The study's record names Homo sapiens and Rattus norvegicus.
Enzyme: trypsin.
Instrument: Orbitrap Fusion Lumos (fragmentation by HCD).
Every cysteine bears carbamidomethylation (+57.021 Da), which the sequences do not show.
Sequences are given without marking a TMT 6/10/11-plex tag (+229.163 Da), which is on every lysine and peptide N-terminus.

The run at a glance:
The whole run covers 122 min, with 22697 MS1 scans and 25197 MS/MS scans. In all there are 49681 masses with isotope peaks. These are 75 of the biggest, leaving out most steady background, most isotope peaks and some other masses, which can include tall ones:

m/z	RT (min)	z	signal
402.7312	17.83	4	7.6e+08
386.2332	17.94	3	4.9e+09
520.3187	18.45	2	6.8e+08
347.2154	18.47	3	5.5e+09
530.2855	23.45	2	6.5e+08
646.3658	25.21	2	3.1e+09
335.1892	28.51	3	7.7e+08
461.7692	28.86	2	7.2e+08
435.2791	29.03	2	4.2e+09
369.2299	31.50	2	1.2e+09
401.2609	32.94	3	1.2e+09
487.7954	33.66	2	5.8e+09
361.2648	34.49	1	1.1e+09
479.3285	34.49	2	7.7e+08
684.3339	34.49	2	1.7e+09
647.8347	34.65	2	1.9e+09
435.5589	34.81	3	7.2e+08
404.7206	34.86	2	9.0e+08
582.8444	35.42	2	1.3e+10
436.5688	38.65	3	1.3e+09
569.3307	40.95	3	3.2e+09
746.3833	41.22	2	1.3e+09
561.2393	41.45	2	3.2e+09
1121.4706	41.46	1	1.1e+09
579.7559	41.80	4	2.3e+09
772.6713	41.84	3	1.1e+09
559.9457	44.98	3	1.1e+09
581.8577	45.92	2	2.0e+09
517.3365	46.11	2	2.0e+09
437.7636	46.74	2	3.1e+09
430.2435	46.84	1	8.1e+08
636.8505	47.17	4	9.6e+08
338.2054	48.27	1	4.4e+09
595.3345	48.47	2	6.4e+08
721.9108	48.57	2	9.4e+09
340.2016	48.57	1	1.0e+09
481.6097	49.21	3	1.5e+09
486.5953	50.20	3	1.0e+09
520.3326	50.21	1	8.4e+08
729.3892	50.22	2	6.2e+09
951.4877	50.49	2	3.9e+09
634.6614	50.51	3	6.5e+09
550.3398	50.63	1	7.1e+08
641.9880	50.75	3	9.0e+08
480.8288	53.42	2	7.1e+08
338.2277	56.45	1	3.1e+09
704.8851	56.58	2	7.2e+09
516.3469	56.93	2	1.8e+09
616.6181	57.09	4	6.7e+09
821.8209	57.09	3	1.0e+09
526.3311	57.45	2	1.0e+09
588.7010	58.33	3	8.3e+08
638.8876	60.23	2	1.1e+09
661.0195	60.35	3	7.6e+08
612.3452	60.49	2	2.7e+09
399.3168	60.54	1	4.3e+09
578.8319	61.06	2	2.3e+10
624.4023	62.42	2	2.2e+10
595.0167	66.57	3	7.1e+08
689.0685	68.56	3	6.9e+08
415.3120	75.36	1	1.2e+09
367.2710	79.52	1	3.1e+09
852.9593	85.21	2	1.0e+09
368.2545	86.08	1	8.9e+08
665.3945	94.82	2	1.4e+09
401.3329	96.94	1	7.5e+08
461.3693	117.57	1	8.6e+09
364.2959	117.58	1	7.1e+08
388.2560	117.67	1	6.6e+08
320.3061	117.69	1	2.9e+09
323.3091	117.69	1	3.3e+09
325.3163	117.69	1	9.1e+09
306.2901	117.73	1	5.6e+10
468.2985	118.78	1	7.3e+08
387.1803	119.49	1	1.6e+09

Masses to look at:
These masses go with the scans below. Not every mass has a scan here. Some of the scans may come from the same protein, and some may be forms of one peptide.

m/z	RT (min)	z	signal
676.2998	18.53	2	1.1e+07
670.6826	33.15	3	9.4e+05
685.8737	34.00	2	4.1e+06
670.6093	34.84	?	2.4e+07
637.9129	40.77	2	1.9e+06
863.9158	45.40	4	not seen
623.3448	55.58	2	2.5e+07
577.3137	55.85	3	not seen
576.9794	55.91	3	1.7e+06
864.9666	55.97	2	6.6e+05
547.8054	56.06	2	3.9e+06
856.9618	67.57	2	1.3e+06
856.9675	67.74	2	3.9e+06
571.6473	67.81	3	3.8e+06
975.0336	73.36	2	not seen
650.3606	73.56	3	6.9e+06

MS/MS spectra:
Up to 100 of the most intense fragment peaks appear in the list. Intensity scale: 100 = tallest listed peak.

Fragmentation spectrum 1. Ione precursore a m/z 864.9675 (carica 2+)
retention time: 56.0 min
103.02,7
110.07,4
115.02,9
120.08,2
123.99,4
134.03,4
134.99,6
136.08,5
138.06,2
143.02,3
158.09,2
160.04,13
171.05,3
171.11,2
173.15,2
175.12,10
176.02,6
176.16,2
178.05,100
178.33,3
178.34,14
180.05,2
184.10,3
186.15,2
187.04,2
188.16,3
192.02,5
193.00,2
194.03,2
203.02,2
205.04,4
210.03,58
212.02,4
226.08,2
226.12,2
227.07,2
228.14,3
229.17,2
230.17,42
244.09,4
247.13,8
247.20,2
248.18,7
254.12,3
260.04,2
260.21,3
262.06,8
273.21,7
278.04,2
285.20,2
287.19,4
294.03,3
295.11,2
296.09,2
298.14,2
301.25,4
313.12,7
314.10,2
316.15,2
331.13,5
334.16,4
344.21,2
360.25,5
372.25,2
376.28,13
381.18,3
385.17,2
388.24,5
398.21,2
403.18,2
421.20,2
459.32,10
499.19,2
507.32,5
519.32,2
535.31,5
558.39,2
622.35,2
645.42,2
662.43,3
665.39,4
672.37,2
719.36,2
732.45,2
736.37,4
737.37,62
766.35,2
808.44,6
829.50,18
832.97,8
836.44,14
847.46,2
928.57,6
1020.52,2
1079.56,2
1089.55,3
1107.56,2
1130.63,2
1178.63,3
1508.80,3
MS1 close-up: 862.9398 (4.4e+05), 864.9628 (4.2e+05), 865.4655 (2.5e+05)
Candidate: GTFSDVPSSVM[+15.9949]K (99%)
Annotation:
F immonium 120.08
cleaved tag 230.17
b(1) 287.19
a(2) 360.25
y(1) 376.28
b(2) 388.24
y(2)-64 459.32
a(3) 507.32
b(3) 535.31
y(3)-64 558.39
b(4) 622.35
y(4)-64 645.42
b(5)-18 719.36
y(5)-64 732.45
b(5) 737.37
a(6) 808.44
y(6)-64 829.50
p-64^2+ 832.97
b(6) 836.44
y(7)-64 928.57
b(8) 1020.52
a(9) 1079.56
b(9)-18 1089.55
b(9) 1107.56
y(9)-64 1130.63

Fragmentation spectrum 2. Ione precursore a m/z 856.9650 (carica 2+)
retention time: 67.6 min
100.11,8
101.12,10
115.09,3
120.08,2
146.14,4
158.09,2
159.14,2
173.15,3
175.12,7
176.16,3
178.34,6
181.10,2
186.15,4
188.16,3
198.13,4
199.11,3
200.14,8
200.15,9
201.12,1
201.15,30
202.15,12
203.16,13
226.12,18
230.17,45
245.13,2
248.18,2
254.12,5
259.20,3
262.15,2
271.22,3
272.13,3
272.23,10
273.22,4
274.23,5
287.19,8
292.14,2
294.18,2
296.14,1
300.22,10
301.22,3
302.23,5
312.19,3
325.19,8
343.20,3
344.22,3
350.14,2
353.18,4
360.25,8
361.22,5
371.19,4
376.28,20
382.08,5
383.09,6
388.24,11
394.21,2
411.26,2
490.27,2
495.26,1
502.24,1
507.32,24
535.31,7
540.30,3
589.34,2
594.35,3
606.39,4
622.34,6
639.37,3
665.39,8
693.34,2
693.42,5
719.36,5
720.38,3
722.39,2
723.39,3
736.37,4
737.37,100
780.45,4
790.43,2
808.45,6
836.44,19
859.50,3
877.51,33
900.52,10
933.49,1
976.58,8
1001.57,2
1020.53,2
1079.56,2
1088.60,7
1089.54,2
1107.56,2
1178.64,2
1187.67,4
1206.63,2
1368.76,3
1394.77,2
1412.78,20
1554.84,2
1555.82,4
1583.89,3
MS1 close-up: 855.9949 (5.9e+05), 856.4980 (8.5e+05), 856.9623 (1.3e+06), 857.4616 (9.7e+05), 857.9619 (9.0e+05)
Compared with scan 1, this peptide measures about 16.00 Da lighter. Shared peaks include that scan's b(2), b(3), b(4), b(5), b(6), b(8), b(9) and y(1).
Candidate: GTFSDVPSSVMK (99%)
Annotation:
F immonium 120.08
cleaved tag 230.17
internal-PSS-18 254.12
a(1) 259.20
internal-PSS 272.13
b(1) 287.19
internal-FSD 350.14
a(2) 360.25
internal-VPSS 371.19
y(1) 376.28
b(2) 388.24
internal-PSSVM 502.24
y(2) 507.32
b(3) 535.31
a(4) 594.35
y(3) 606.39
b(4) 622.34
y(4) 693.42
b(5)-18 719.36
b(5) 737.37
y(5) 780.45
a(6) 808.45
b(6) 836.44
y(6)-18 859.50
y(6) 877.51
b(7) 933.49
y(7) 976.58
b(8) 1020.53
a(9) 1079.56
b(9)-18 1089.54
b(9) 1107.56
y(9) 1178.64
b(10) 1206.63

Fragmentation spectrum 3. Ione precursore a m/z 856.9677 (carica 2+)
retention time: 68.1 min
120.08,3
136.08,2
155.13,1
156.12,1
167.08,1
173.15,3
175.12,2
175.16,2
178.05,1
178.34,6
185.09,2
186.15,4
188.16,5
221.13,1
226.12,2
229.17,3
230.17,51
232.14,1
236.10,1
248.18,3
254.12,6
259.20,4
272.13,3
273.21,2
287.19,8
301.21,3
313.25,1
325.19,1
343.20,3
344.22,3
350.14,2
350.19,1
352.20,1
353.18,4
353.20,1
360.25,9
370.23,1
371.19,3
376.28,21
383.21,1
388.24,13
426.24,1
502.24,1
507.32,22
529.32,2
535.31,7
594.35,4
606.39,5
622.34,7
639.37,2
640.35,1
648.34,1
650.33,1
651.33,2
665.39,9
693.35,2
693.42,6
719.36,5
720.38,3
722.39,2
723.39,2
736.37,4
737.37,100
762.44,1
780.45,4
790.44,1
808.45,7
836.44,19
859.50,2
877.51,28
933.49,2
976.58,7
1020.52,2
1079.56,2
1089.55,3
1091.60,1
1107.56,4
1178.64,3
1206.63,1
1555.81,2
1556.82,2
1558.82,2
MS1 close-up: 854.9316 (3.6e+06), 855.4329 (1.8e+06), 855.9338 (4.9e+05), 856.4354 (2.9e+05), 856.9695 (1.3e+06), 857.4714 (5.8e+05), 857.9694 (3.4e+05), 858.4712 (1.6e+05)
The same precursor as scan 2. Shared peaks include scan 2's y(1), y(2), y(3), y(4), y(5), y(6), y(7) and y(9).
Candidate: GTFSDVPSSVMK (99%)
Annotation:
F immonium 120.08
internal-PS-18 167.08
internal-PS 185.09
cleaved tag 230.17
internal-PSS-18 254.12
a(1) 259.20
internal-PSS 272.13
b(1) 287.19
internal-FSD 350.14
a(2) 360.25
b(2)-18 370.23
internal-VPSS 371.19
y(1) 376.28
b(2) 388.24
internal-PSSVM 502.24
y(2) 507.32
b(3) 535.31
a(4) 594.35
y(3) 606.39
b(4) 622.34
y(4) 693.42
b(5)-18 719.36
b(5) 737.37
y(5)-18 762.44
y(5) 780.45
a(6) 808.45
b(6) 836.44
y(6)-18 859.50
y(6) 877.51
b(7) 933.49
y(7) 976.58
b(8) 1020.52
a(9) 1079.56
b(9)-18 1089.55
y(8) 1091.60
b(9) 1107.56
y(9) 1178.64
b(10) 1206.63

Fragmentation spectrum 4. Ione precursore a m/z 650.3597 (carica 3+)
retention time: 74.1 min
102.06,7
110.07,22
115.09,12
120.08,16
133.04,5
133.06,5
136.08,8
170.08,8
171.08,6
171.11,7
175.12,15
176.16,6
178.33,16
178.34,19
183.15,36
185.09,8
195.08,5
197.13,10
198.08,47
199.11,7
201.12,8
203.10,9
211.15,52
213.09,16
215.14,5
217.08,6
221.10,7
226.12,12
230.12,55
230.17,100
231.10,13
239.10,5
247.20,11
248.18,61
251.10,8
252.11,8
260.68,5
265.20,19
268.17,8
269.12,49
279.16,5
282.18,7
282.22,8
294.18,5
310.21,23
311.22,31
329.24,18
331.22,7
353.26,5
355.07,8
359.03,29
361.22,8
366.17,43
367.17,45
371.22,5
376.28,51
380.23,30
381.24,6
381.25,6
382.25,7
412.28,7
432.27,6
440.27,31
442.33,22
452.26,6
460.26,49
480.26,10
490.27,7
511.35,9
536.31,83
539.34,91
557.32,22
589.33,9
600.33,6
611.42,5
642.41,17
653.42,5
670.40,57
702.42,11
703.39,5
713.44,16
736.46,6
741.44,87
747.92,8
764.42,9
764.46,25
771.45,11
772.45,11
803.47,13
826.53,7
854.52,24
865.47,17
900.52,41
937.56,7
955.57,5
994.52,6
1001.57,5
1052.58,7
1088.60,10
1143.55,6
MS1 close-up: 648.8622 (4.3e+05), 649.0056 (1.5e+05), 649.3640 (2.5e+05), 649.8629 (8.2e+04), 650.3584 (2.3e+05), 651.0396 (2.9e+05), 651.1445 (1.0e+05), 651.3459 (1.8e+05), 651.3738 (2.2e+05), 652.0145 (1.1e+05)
Candidate: TEPLALTETDICK (99%)
Annotation:
E immonium 102.06
C(cam) immonium 133.04
cleaved tag 230.17
internal-PLA 282.18
b(1) 331.22
y(1) 376.28
a(2) 432.27
b(2) 460.26
y(2) 536.31
b(3) 557.32
a(4) 642.41
b(4) 670.40
a(5) 713.44
b(5) 741.44
y(4) 764.42
a(6) 826.53
b(6) 854.52
y(5) 865.47
b(7)-18 937.56
b(7) 955.57
y(6) 994.52

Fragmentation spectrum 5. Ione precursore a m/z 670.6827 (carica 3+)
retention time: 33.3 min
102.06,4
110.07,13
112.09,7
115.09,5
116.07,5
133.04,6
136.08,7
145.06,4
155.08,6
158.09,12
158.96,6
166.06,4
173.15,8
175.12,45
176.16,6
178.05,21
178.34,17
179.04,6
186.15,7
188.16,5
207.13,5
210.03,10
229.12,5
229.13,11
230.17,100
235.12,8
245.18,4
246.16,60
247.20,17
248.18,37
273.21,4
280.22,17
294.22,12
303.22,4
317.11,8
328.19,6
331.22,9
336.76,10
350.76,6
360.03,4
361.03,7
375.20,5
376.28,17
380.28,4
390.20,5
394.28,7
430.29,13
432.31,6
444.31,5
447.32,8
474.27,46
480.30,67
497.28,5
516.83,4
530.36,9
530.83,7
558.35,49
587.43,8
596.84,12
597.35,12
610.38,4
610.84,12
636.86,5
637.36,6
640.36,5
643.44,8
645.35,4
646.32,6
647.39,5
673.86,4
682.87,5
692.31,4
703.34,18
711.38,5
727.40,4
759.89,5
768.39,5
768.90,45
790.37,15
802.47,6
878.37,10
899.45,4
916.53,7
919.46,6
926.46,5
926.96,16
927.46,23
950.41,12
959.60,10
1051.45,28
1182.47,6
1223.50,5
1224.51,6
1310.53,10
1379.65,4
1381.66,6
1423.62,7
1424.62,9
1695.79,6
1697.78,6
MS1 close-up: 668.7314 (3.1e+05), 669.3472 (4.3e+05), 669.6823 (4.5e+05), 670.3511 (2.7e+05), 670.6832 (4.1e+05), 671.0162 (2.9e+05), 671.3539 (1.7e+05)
Candidate: KISGDTCSGGDVEAR (99%)
Annotation:
E immonium 102.06
R-17 immonium 112.09
C(cam) immonium 133.04
internal-SG 145.06
y(1)-17 158.09
y(1) 175.12
internal-VE 229.12
y(2)-17 229.13
cleaved tag 230.17
y(2) 246.16
b(1)^2+ 294.22
internal-SGGD 317.11
b(2)^2+ 350.76
y(3) 375.20
b(3)^2+ 394.28
y(4) 474.27
b(5)^2+ 480.30
b(6)^2+ 530.83
b(1) 587.43
b(7)^2+ 610.84
b(8)-18^2+ 645.35
y(6) 646.32
b(9)-18^2+ 673.86
b(9)^2+ 682.87
y(7) 703.34
b(10)^2+ 711.38
b(11)-18^2+ 759.89
b(11)^2+ 768.90
y(8) 790.37
y(9) 950.41
b(5) 959.60
y(10) 1051.45
y(12) 1223.50
y(12) 13C 1224.51
y(13) 1310.53
y(14) 1423.62
y(14) 13C 1424.62
Looks chimeric with: CCAAADPHECYAK [z=3] - y(1) 376.28, y(2) 447.32, y(3) 610.38, b(4) 692.31, b(6) 878.37, y(5) 899.45

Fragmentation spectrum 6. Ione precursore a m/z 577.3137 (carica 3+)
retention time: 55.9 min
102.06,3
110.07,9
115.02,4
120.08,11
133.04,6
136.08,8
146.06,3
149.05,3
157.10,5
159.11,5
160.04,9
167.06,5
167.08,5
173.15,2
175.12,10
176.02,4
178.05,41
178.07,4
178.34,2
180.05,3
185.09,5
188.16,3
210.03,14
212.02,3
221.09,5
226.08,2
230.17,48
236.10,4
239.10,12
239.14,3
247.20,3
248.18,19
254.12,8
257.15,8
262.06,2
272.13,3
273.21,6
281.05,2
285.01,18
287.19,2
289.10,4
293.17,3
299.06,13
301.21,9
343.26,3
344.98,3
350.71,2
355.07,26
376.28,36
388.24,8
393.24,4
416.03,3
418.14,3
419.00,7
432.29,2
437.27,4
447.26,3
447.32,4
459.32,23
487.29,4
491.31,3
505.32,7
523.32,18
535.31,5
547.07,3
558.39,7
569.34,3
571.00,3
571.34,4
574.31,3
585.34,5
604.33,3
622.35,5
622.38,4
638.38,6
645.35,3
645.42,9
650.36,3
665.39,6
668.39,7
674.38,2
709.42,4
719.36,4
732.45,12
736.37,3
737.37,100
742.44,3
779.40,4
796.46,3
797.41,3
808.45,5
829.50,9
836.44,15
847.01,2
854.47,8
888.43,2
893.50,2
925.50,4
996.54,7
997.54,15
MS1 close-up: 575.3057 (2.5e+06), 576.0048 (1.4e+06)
Candidate: GTFSDVPSSVM[+15.9949]K at M+1 (99%)
Annotation:
F immonium 120.08
cleaved tag 230.17
internal-PSS-18 254.12
internal-PSS 272.13
b(1) 287.19
y(1) 376.28
b(2) 388.24
y(6)^2+ 447.26
y(2)-64 459.32
y(2) 523.32
b(3) 535.31
y(3)-64 558.39
b(4)-18 604.33
b(4) 622.35
y(3) 622.38
y(4)-64 645.42
y(4) 709.42
b(5)-18 719.36
y(5)-64 732.45
b(5) 737.37
y(5) 796.46
a(6) 808.45
y(6)-64 829.50
b(6) 836.44
y(6) 893.50

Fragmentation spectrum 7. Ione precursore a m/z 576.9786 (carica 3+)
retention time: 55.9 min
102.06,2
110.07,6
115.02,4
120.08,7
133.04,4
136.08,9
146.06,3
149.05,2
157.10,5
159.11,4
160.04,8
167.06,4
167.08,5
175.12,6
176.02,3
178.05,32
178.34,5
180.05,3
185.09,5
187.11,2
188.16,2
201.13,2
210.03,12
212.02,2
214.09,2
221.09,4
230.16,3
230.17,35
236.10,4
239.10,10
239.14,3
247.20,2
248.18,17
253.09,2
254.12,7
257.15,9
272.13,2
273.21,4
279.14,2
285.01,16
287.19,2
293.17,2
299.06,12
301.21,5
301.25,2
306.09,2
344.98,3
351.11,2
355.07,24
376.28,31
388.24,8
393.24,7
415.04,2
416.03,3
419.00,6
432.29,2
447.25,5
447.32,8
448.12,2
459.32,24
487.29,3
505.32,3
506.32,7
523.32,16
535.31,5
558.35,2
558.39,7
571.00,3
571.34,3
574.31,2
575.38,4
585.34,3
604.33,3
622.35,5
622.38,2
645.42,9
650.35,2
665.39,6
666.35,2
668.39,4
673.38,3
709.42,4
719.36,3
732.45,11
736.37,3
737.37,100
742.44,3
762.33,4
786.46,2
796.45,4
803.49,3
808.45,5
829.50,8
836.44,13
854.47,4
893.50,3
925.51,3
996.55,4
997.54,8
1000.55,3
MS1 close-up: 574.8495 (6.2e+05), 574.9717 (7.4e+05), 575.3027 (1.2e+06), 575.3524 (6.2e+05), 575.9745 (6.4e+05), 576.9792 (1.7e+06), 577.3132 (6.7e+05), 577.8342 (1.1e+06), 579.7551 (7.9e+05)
Same neutral mass as scan 1, in a different charge state and at about the same time. Shared peaks include scan 1's b(1), b(2), b(3), b(4), b(5), b(6) and y(1).
Candidate: GTFSDVPSSVM[+15.9949]K (99%)
Annotation:
F immonium 120.08
cleaved tag 230.17
internal-PSS-18 254.12
internal-PSS 272.13
b(1) 287.19
y(1) 376.28
b(2) 388.24
y(6)^2+ 447.25
y(2)-64 459.32
y(2) 523.32
b(3) 535.31
y(3)-64 558.39
b(4)-18 604.33
b(4) 622.35
y(3) 622.38
y(4)-64 645.42
y(4) 709.42
b(5)-18 719.36
y(5)-64 732.45
b(5) 737.37
y(5) 796.45
a(6) 808.45
y(6)-64 829.50
b(6) 836.44
y(6) 893.50

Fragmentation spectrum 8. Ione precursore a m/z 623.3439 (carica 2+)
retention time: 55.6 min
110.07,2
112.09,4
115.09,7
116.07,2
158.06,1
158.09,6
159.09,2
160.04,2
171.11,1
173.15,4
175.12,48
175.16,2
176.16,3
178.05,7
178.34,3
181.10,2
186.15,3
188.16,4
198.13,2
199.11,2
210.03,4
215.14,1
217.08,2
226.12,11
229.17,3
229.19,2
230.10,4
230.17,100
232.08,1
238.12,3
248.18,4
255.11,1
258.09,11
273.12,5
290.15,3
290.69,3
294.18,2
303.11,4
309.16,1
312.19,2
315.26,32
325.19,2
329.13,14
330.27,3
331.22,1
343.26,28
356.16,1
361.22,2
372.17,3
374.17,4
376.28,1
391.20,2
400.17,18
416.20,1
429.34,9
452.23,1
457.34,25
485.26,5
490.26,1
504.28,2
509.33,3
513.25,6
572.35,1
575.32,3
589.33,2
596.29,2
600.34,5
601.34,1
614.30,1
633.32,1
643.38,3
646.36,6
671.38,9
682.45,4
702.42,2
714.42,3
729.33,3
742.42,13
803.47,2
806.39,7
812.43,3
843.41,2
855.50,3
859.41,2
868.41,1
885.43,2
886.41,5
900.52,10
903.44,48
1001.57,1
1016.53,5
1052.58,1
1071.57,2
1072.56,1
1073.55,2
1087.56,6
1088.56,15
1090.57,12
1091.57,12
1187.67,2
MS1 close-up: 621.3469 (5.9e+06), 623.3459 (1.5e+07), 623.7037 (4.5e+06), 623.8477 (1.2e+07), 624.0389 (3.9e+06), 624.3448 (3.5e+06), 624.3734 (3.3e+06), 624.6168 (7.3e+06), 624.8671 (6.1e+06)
Candidate: LPCAALTDR (99%)
Annotation:
R-17 immonium 112.09
y(1)-17 158.09
y(1) 175.12
cleaved tag 230.17
y(2)-17 273.12
y(2) 290.15
internal-CAA 303.11
a(1) 315.26
internal-PCA 329.13
b(1) 343.26
y(3)-17 374.17
y(3) 391.20
internal-PCAA 400.17
internal-CAAL 416.20
y(8)^2+ 452.23
y(4) 504.28
internal-PCAAL 513.25
a(3) 572.35
y(5) 575.32
b(3) 600.34
internal-PCAALT 614.30
a(4) 643.38
y(6) 646.36
b(4) 671.38
a(5) 714.42
b(5) 742.42
y(7) 806.39
b(6) 855.50
y(8)-18 885.43
y(8)-17 886.41
y(8) 903.44
b(8) 1071.57

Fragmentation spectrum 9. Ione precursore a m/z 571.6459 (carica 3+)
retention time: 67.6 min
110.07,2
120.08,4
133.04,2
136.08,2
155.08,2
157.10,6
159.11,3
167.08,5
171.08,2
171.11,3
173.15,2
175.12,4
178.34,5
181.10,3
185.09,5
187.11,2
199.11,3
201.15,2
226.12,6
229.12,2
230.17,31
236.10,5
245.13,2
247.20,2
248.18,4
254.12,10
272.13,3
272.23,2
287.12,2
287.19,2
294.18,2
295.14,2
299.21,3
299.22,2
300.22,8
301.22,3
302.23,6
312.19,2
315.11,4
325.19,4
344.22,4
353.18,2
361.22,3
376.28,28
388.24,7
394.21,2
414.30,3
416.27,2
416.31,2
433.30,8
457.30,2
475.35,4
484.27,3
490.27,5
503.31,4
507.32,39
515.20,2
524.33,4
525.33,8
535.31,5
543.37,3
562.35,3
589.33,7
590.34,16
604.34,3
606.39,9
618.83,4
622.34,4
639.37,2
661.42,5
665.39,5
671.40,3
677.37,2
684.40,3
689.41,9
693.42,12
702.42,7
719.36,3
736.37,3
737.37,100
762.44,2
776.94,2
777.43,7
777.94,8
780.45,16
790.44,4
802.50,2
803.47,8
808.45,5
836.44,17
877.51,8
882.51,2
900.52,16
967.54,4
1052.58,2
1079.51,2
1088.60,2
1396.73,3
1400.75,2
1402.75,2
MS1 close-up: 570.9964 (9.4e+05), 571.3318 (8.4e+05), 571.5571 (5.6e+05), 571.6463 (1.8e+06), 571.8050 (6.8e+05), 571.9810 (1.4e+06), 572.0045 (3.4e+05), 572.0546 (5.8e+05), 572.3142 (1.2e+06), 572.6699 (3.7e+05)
Same neutral mass as scan 2, in a different charge state and at about the same time. Recurring here: scan 2's b(5), b(6), y(1), y(2), y(3), y(4), y(5) and y(6).
Candidate: GTFSDVPSSVMK (99%)
Annotation:
F immonium 120.08
internal-PS-28 157.10
internal-SV-28 159.11
internal-PS-18 167.08
internal-PS 185.09
internal-SV 187.11
cleaved tag 230.17
internal-PSS-18 254.12
internal-PSS 272.13
b(1) 287.19
y(1) 376.28
b(2) 388.24
y(2) 507.32
b(3) 535.31
b(4)-18 604.34
y(3) 606.39
b(4) 622.34
y(4) 693.42
b(5)-18 719.36
b(5) 737.37
y(5)-18 762.44
y(5) 780.45
a(6) 808.45
b(6) 836.44
y(6) 877.51

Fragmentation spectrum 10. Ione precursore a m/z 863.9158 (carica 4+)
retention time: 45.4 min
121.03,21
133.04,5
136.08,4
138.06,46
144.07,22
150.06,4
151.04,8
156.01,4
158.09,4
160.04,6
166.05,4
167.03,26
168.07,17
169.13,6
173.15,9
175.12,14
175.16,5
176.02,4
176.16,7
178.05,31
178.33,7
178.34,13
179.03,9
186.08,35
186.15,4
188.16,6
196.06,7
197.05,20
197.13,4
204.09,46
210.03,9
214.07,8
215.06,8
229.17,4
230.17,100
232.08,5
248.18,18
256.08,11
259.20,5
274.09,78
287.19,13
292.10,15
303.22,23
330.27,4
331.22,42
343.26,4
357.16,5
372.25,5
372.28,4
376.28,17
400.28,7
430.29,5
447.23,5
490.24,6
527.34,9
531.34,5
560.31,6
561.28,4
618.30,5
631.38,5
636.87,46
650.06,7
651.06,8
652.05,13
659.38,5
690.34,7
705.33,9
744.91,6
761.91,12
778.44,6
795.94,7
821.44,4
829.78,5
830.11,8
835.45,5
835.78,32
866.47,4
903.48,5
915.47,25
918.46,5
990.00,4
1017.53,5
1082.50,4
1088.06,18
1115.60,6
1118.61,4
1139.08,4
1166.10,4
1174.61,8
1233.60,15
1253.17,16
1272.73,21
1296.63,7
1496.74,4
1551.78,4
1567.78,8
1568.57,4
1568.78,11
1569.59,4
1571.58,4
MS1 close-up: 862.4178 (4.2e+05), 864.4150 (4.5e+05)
Candidate: TPVCSGSVTDKPLSQGNSGR with O-linked sugar of composition HexNAc1Hex1NeuAc2 (+947.323 Da) (unlocalised) (90%)
Annotation:
C(cam) immonium 133.04
HexNAc fragment 138.06
HexNAc fragment 144.07
y(1)-17 158.09
HexNAc-2H2O 168.07
internal-PV-28 169.13
y(1) 175.12
HexNAc-H2O 186.08
internal-PV 197.13
HexNAc 204.09
cleaved tag 230.17
NeuAc-H2O 274.09
NeuAc 292.10
a(1) 303.22
b(1) 331.22
internal-PVC 357.16
a(2) 400.28
y(5) 490.24
b(3) 527.34
y(6) 618.30
y(10)^2+ 636.87
y(7) 705.33
y(12)^2+ 744.91
b(11)^2+ 795.94
Y0^3+ 835.78
y(15)^2+ 866.47
Y1^3+ 903.48
y(9) 915.47
b(7) 918.46
y(17)^2+ 990.00
b(8) 1017.53
y(19)^2+ 1088.06
b(10) 1233.60
Y0^2+ 1253.17
y(10) 1272.73

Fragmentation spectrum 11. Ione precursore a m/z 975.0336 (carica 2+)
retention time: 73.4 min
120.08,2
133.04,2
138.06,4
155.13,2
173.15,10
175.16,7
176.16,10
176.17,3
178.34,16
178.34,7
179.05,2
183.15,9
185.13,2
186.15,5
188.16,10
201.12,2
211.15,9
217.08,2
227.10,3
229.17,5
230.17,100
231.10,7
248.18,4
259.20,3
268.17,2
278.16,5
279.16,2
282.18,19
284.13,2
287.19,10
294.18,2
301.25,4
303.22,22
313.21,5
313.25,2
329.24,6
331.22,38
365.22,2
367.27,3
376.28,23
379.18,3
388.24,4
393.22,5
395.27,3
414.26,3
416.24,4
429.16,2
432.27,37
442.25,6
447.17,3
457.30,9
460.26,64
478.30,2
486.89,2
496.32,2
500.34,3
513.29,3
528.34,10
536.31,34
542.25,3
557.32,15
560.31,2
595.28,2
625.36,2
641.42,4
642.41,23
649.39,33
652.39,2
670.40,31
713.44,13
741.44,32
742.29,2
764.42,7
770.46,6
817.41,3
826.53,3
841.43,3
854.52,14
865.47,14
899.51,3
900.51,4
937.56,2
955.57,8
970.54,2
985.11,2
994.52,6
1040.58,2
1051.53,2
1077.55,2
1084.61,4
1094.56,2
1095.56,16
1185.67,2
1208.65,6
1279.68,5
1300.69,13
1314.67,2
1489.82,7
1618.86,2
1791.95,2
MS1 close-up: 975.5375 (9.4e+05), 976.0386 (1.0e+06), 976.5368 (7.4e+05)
Same neutral mass as scan 4, in a different charge state. Recurring here: that scan's b(5), b(6), b(7), y(1), y(2), y(4), y(5) and y(6).
Candidate: TEPLALTETDICK (99%)
Annotation:
C(cam) immonium 133.04
internal-PL-28 183.15
internal-LA 185.13
internal-PL 211.15
internal-TD 217.08
internal-EP 227.10
cleaved tag 230.17
internal-TE 231.10
internal-PLA 282.18
a(1) 303.22
b(1) 331.22
y(1) 376.28
internal-PLAL 395.27
a(2) 432.27
b(2)-18 442.25
internal-TETD 447.17
b(2) 460.26
internal-PLALT 496.32
y(2) 536.31
b(3) 557.32
internal-PLALTE 625.36
a(4) 642.41
y(3) 649.39
b(4)-18 652.39
b(4) 670.40
a(5) 713.44
b(5) 741.44
y(4) 764.42
a(6) 826.53
b(6) 854.52
y(5) 865.47
b(7)-18 937.56
b(7) 955.57
y(6) 994.52
y(7)-18 1077.55
b(8) 1084.61
y(7) 1095.56
b(9) 1185.67
y(8) 1208.65
y(9) 1279.68
b(10) 1300.69
y(11) 1489.82
y(12) 1618.86

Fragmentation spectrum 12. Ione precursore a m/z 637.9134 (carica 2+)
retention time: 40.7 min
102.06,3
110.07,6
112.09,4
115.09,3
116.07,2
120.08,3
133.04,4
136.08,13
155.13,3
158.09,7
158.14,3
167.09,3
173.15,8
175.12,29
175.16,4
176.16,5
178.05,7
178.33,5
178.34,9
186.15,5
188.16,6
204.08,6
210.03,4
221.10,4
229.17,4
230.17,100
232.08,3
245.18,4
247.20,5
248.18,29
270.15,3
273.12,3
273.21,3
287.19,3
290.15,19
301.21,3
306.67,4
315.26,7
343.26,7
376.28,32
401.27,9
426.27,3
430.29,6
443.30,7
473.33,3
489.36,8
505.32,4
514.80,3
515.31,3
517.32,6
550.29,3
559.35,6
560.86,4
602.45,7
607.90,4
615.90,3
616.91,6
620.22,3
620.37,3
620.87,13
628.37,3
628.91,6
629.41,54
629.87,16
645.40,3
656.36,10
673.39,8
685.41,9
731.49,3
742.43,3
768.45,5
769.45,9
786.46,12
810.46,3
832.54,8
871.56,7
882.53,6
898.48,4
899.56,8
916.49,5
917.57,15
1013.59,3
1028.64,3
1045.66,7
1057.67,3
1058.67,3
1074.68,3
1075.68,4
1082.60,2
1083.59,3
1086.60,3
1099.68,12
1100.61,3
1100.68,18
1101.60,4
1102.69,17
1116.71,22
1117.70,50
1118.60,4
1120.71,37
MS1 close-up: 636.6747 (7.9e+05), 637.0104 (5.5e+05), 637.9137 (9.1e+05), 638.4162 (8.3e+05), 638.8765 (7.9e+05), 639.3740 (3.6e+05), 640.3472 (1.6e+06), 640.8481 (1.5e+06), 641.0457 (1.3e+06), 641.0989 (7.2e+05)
Candidate: GRTELLK (50%) / GRTEILK (50%)
Annotation for the leading candidate:
E immonium 102.06
R-17 immonium 112.09
cleaved tag 230.17
b(1) 287.19
y(1) 376.28
b(2)-17 426.27
b(2) 443.30
y(2) 489.36
y(3) 602.45
p-18^2+ 628.91
p-17^2+ 629.41
a(4) 645.40
b(4)-17 656.36
b(4) 673.39
y(4) 731.49
b(5)-17 769.45
y(5) 832.54
a(6) 871.56
b(6)-17 882.53
b(6) 899.56

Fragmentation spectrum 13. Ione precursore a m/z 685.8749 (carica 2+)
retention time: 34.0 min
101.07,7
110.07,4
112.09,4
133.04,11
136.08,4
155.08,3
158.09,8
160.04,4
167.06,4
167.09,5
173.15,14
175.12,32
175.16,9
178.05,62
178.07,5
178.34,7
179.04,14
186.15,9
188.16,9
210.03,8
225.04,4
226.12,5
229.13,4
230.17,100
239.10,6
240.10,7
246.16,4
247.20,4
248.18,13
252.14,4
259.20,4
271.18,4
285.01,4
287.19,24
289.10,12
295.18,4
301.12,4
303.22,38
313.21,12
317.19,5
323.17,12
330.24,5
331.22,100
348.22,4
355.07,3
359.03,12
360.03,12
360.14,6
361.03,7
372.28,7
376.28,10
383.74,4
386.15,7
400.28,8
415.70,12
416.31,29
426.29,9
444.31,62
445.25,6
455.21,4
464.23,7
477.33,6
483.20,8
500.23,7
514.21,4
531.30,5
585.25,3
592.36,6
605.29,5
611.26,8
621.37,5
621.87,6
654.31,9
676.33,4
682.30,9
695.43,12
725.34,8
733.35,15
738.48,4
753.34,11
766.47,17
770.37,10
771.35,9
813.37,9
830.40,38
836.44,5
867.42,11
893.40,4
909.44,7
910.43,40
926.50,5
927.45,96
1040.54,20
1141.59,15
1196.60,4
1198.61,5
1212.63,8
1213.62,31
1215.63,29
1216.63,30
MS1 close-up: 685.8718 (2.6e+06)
Candidate: TLPPGACQAAR (99%)
Annotation:
Q immonium 101.07
R-17 immonium 112.09
C(cam) immonium 133.04
internal-PG 155.08
y(1)-17 158.09
y(1) 175.12
internal-PGA 226.12
y(2)-17 229.13
cleaved tag 230.17
y(2) 246.16
internal-PPG 252.14
internal-CQ 289.10
a(1) 303.22
y(3) 317.19
internal-PPGA 323.17
b(1) 331.22
internal-ACQ 360.14
internal-PGAC 386.15
y(8)^2+ 415.70
a(2) 416.31
b(2)-18 426.29
b(2) 444.31
y(4) 445.25
y(9)^2+ 464.23
internal-PPGAC 483.20
internal-PGACQ 514.21
internal-PGACQA 585.25
y(5) 605.29
internal-PPGACQ 611.26
y(6) 676.33
b(5) 695.43
y(7) 733.35
a(6) 738.48
b(6) 766.47
y(8)-17 813.37
y(8) 830.40
y(9)-17 910.43
b(7) 926.50
y(9) 927.45
y(10) 1040.54

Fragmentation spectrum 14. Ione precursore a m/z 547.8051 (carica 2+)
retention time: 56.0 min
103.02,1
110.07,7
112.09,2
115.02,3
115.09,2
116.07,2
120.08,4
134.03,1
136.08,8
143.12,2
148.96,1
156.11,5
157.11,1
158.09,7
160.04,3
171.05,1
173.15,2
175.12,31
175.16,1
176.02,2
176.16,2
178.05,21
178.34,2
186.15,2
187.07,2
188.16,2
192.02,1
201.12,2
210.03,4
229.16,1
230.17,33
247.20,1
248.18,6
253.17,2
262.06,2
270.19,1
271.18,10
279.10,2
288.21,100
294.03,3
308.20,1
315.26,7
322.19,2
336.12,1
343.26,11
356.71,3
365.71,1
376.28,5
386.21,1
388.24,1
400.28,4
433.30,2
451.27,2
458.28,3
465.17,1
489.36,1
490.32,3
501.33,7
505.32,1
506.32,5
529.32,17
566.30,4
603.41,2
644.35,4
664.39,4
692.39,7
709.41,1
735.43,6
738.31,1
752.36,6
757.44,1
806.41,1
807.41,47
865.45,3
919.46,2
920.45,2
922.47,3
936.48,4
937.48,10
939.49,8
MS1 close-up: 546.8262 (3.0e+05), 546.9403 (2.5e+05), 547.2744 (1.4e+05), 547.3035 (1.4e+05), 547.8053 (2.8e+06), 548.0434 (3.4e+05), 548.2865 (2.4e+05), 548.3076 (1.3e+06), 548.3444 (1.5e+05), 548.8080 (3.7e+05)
Candidate: LGEYDLR (98%)
Annotation:
R-17 immonium 112.09
Y immonium 136.08
y(1)-18 157.11
y(1)-17 158.09
y(1) 175.12
internal-GE 187.07
cleaved tag 230.17
y(2)-18 270.19
y(2)-17 271.18
internal-YD 279.10
y(2) 288.21
a(1) 315.26
b(1) 343.26
y(3)-17 386.21
b(2) 400.28
internal-GEYD 465.17
a(3) 501.33
b(3) 529.32
y(4) 566.30
a(4) 664.39
b(4) 692.39
y(6) 752.36
b(5) 807.41

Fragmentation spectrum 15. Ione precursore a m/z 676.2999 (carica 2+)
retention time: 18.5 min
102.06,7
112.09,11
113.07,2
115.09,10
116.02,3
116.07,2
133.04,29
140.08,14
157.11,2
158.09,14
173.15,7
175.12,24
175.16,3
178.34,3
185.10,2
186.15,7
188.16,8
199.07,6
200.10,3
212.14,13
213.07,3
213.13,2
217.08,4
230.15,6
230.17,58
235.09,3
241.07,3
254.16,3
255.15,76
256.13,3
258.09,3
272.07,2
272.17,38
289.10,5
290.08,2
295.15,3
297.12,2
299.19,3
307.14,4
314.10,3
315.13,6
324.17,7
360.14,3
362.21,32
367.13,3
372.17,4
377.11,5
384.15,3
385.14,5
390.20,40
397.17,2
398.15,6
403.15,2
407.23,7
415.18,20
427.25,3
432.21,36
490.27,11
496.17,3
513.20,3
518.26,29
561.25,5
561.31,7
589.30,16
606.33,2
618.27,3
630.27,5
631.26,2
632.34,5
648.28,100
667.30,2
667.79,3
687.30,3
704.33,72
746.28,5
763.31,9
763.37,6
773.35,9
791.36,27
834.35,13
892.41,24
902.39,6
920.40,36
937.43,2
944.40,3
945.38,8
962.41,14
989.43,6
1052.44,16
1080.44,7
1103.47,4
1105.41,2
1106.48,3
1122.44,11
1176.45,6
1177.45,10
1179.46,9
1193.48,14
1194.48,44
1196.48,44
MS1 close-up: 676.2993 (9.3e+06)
Candidate: CQADSECPR (99%)
Annotation:
E immonium 102.06
R-17 immonium 112.09
C(cam) immonium 133.04
y(1)-18 157.11
y(1)-17 158.09
y(1) 175.12
internal-SE-18 199.07
internal-QA 200.10
internal-SE 217.08
cleaved tag 230.17
y(2)-18 254.16
y(2)-17 255.15
internal-CP 258.09
internal-EC-18 272.07
y(2) 272.17
internal-EC 290.08
internal-QAD 315.13
a(1) 362.21
internal-SEC 377.11
b(1) 390.20
internal-ADSE 403.15
y(3)-17 415.18
y(3) 432.21
a(2) 490.27
b(2) 518.26
y(4) 561.25
a(3) 561.31
b(3) 589.30
y(5)-18 630.27
y(5)-17 631.26
y(5) 648.28
p-18^2+ 667.30
p-17^2+ 667.79
b(4)-17 687.30
b(4) 704.33
y(6)-17 746.28
y(6) 763.31
a(5) 763.37
b(5)-18 773.35
b(5) 791.36
y(7) 834.35
a(6) 892.41
b(6)-18 902.39
b(6) 920.40
y(8)-18 944.40
y(8)-17 945.38
y(8) 962.41
a(7) 1052.44
b(7) 1080.44

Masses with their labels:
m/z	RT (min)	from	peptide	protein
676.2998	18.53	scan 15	CQADSECPR	WFDC1
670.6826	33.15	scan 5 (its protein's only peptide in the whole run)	KISGDTCSGGDVEAR	SORL1 (rests on one peptide)
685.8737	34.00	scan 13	TLPPGACQAAR	WFDC1
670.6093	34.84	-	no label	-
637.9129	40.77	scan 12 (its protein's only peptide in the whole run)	GRTELLK (I or L uncertain)	MOG (or a close relative) (rests on one peptide)
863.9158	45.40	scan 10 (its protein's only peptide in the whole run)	TPVCSGSVTDKPLSQGNSGR plus O-linked sugar of composition HexNAc1Hex1NeuAc2 (+947.323 Da), site not determined	SMOC1 (rests on one peptide)
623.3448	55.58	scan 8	LPCAALTDR	TNFRSF21
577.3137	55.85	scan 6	GTFSDVPSSVM[+15.9949]K at M+1	TNFRSF21
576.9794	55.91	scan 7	GTFSDVPSSVM[+15.9949]K	TNFRSF21
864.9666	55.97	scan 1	GTFSDVPSSVM[+15.9949]K	TNFRSF21
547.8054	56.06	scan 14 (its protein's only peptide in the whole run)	LGEYDLR	PROC (rests on one peptide)
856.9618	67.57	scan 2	GTFSDVPSSVMK	TNFRSF21
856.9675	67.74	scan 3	GTFSDVPSSVMK	TNFRSF21
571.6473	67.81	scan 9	GTFSDVPSSVMK	TNFRSF21
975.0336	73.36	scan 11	TEPLALTETDICK	COL6A3
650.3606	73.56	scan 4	TEPLALTETDICK	COL6A3

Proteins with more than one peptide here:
- Scans 1, 2, 3, 6, 7, 8 and 9: 2 peptides of Tumor necrosis factor receptor superfamily member 21 (TNFRSF21, O75509, Homo sapiens). These scans cover residues 121-129 and 174-185 of its 655 residues.
- Scans 13 and 15: 2 peptides of WAP four-disulfide core domain protein 1 (WFDC1, Q9HC57, Homo sapiens). These scans cover residues 72-91 of its 220 residues.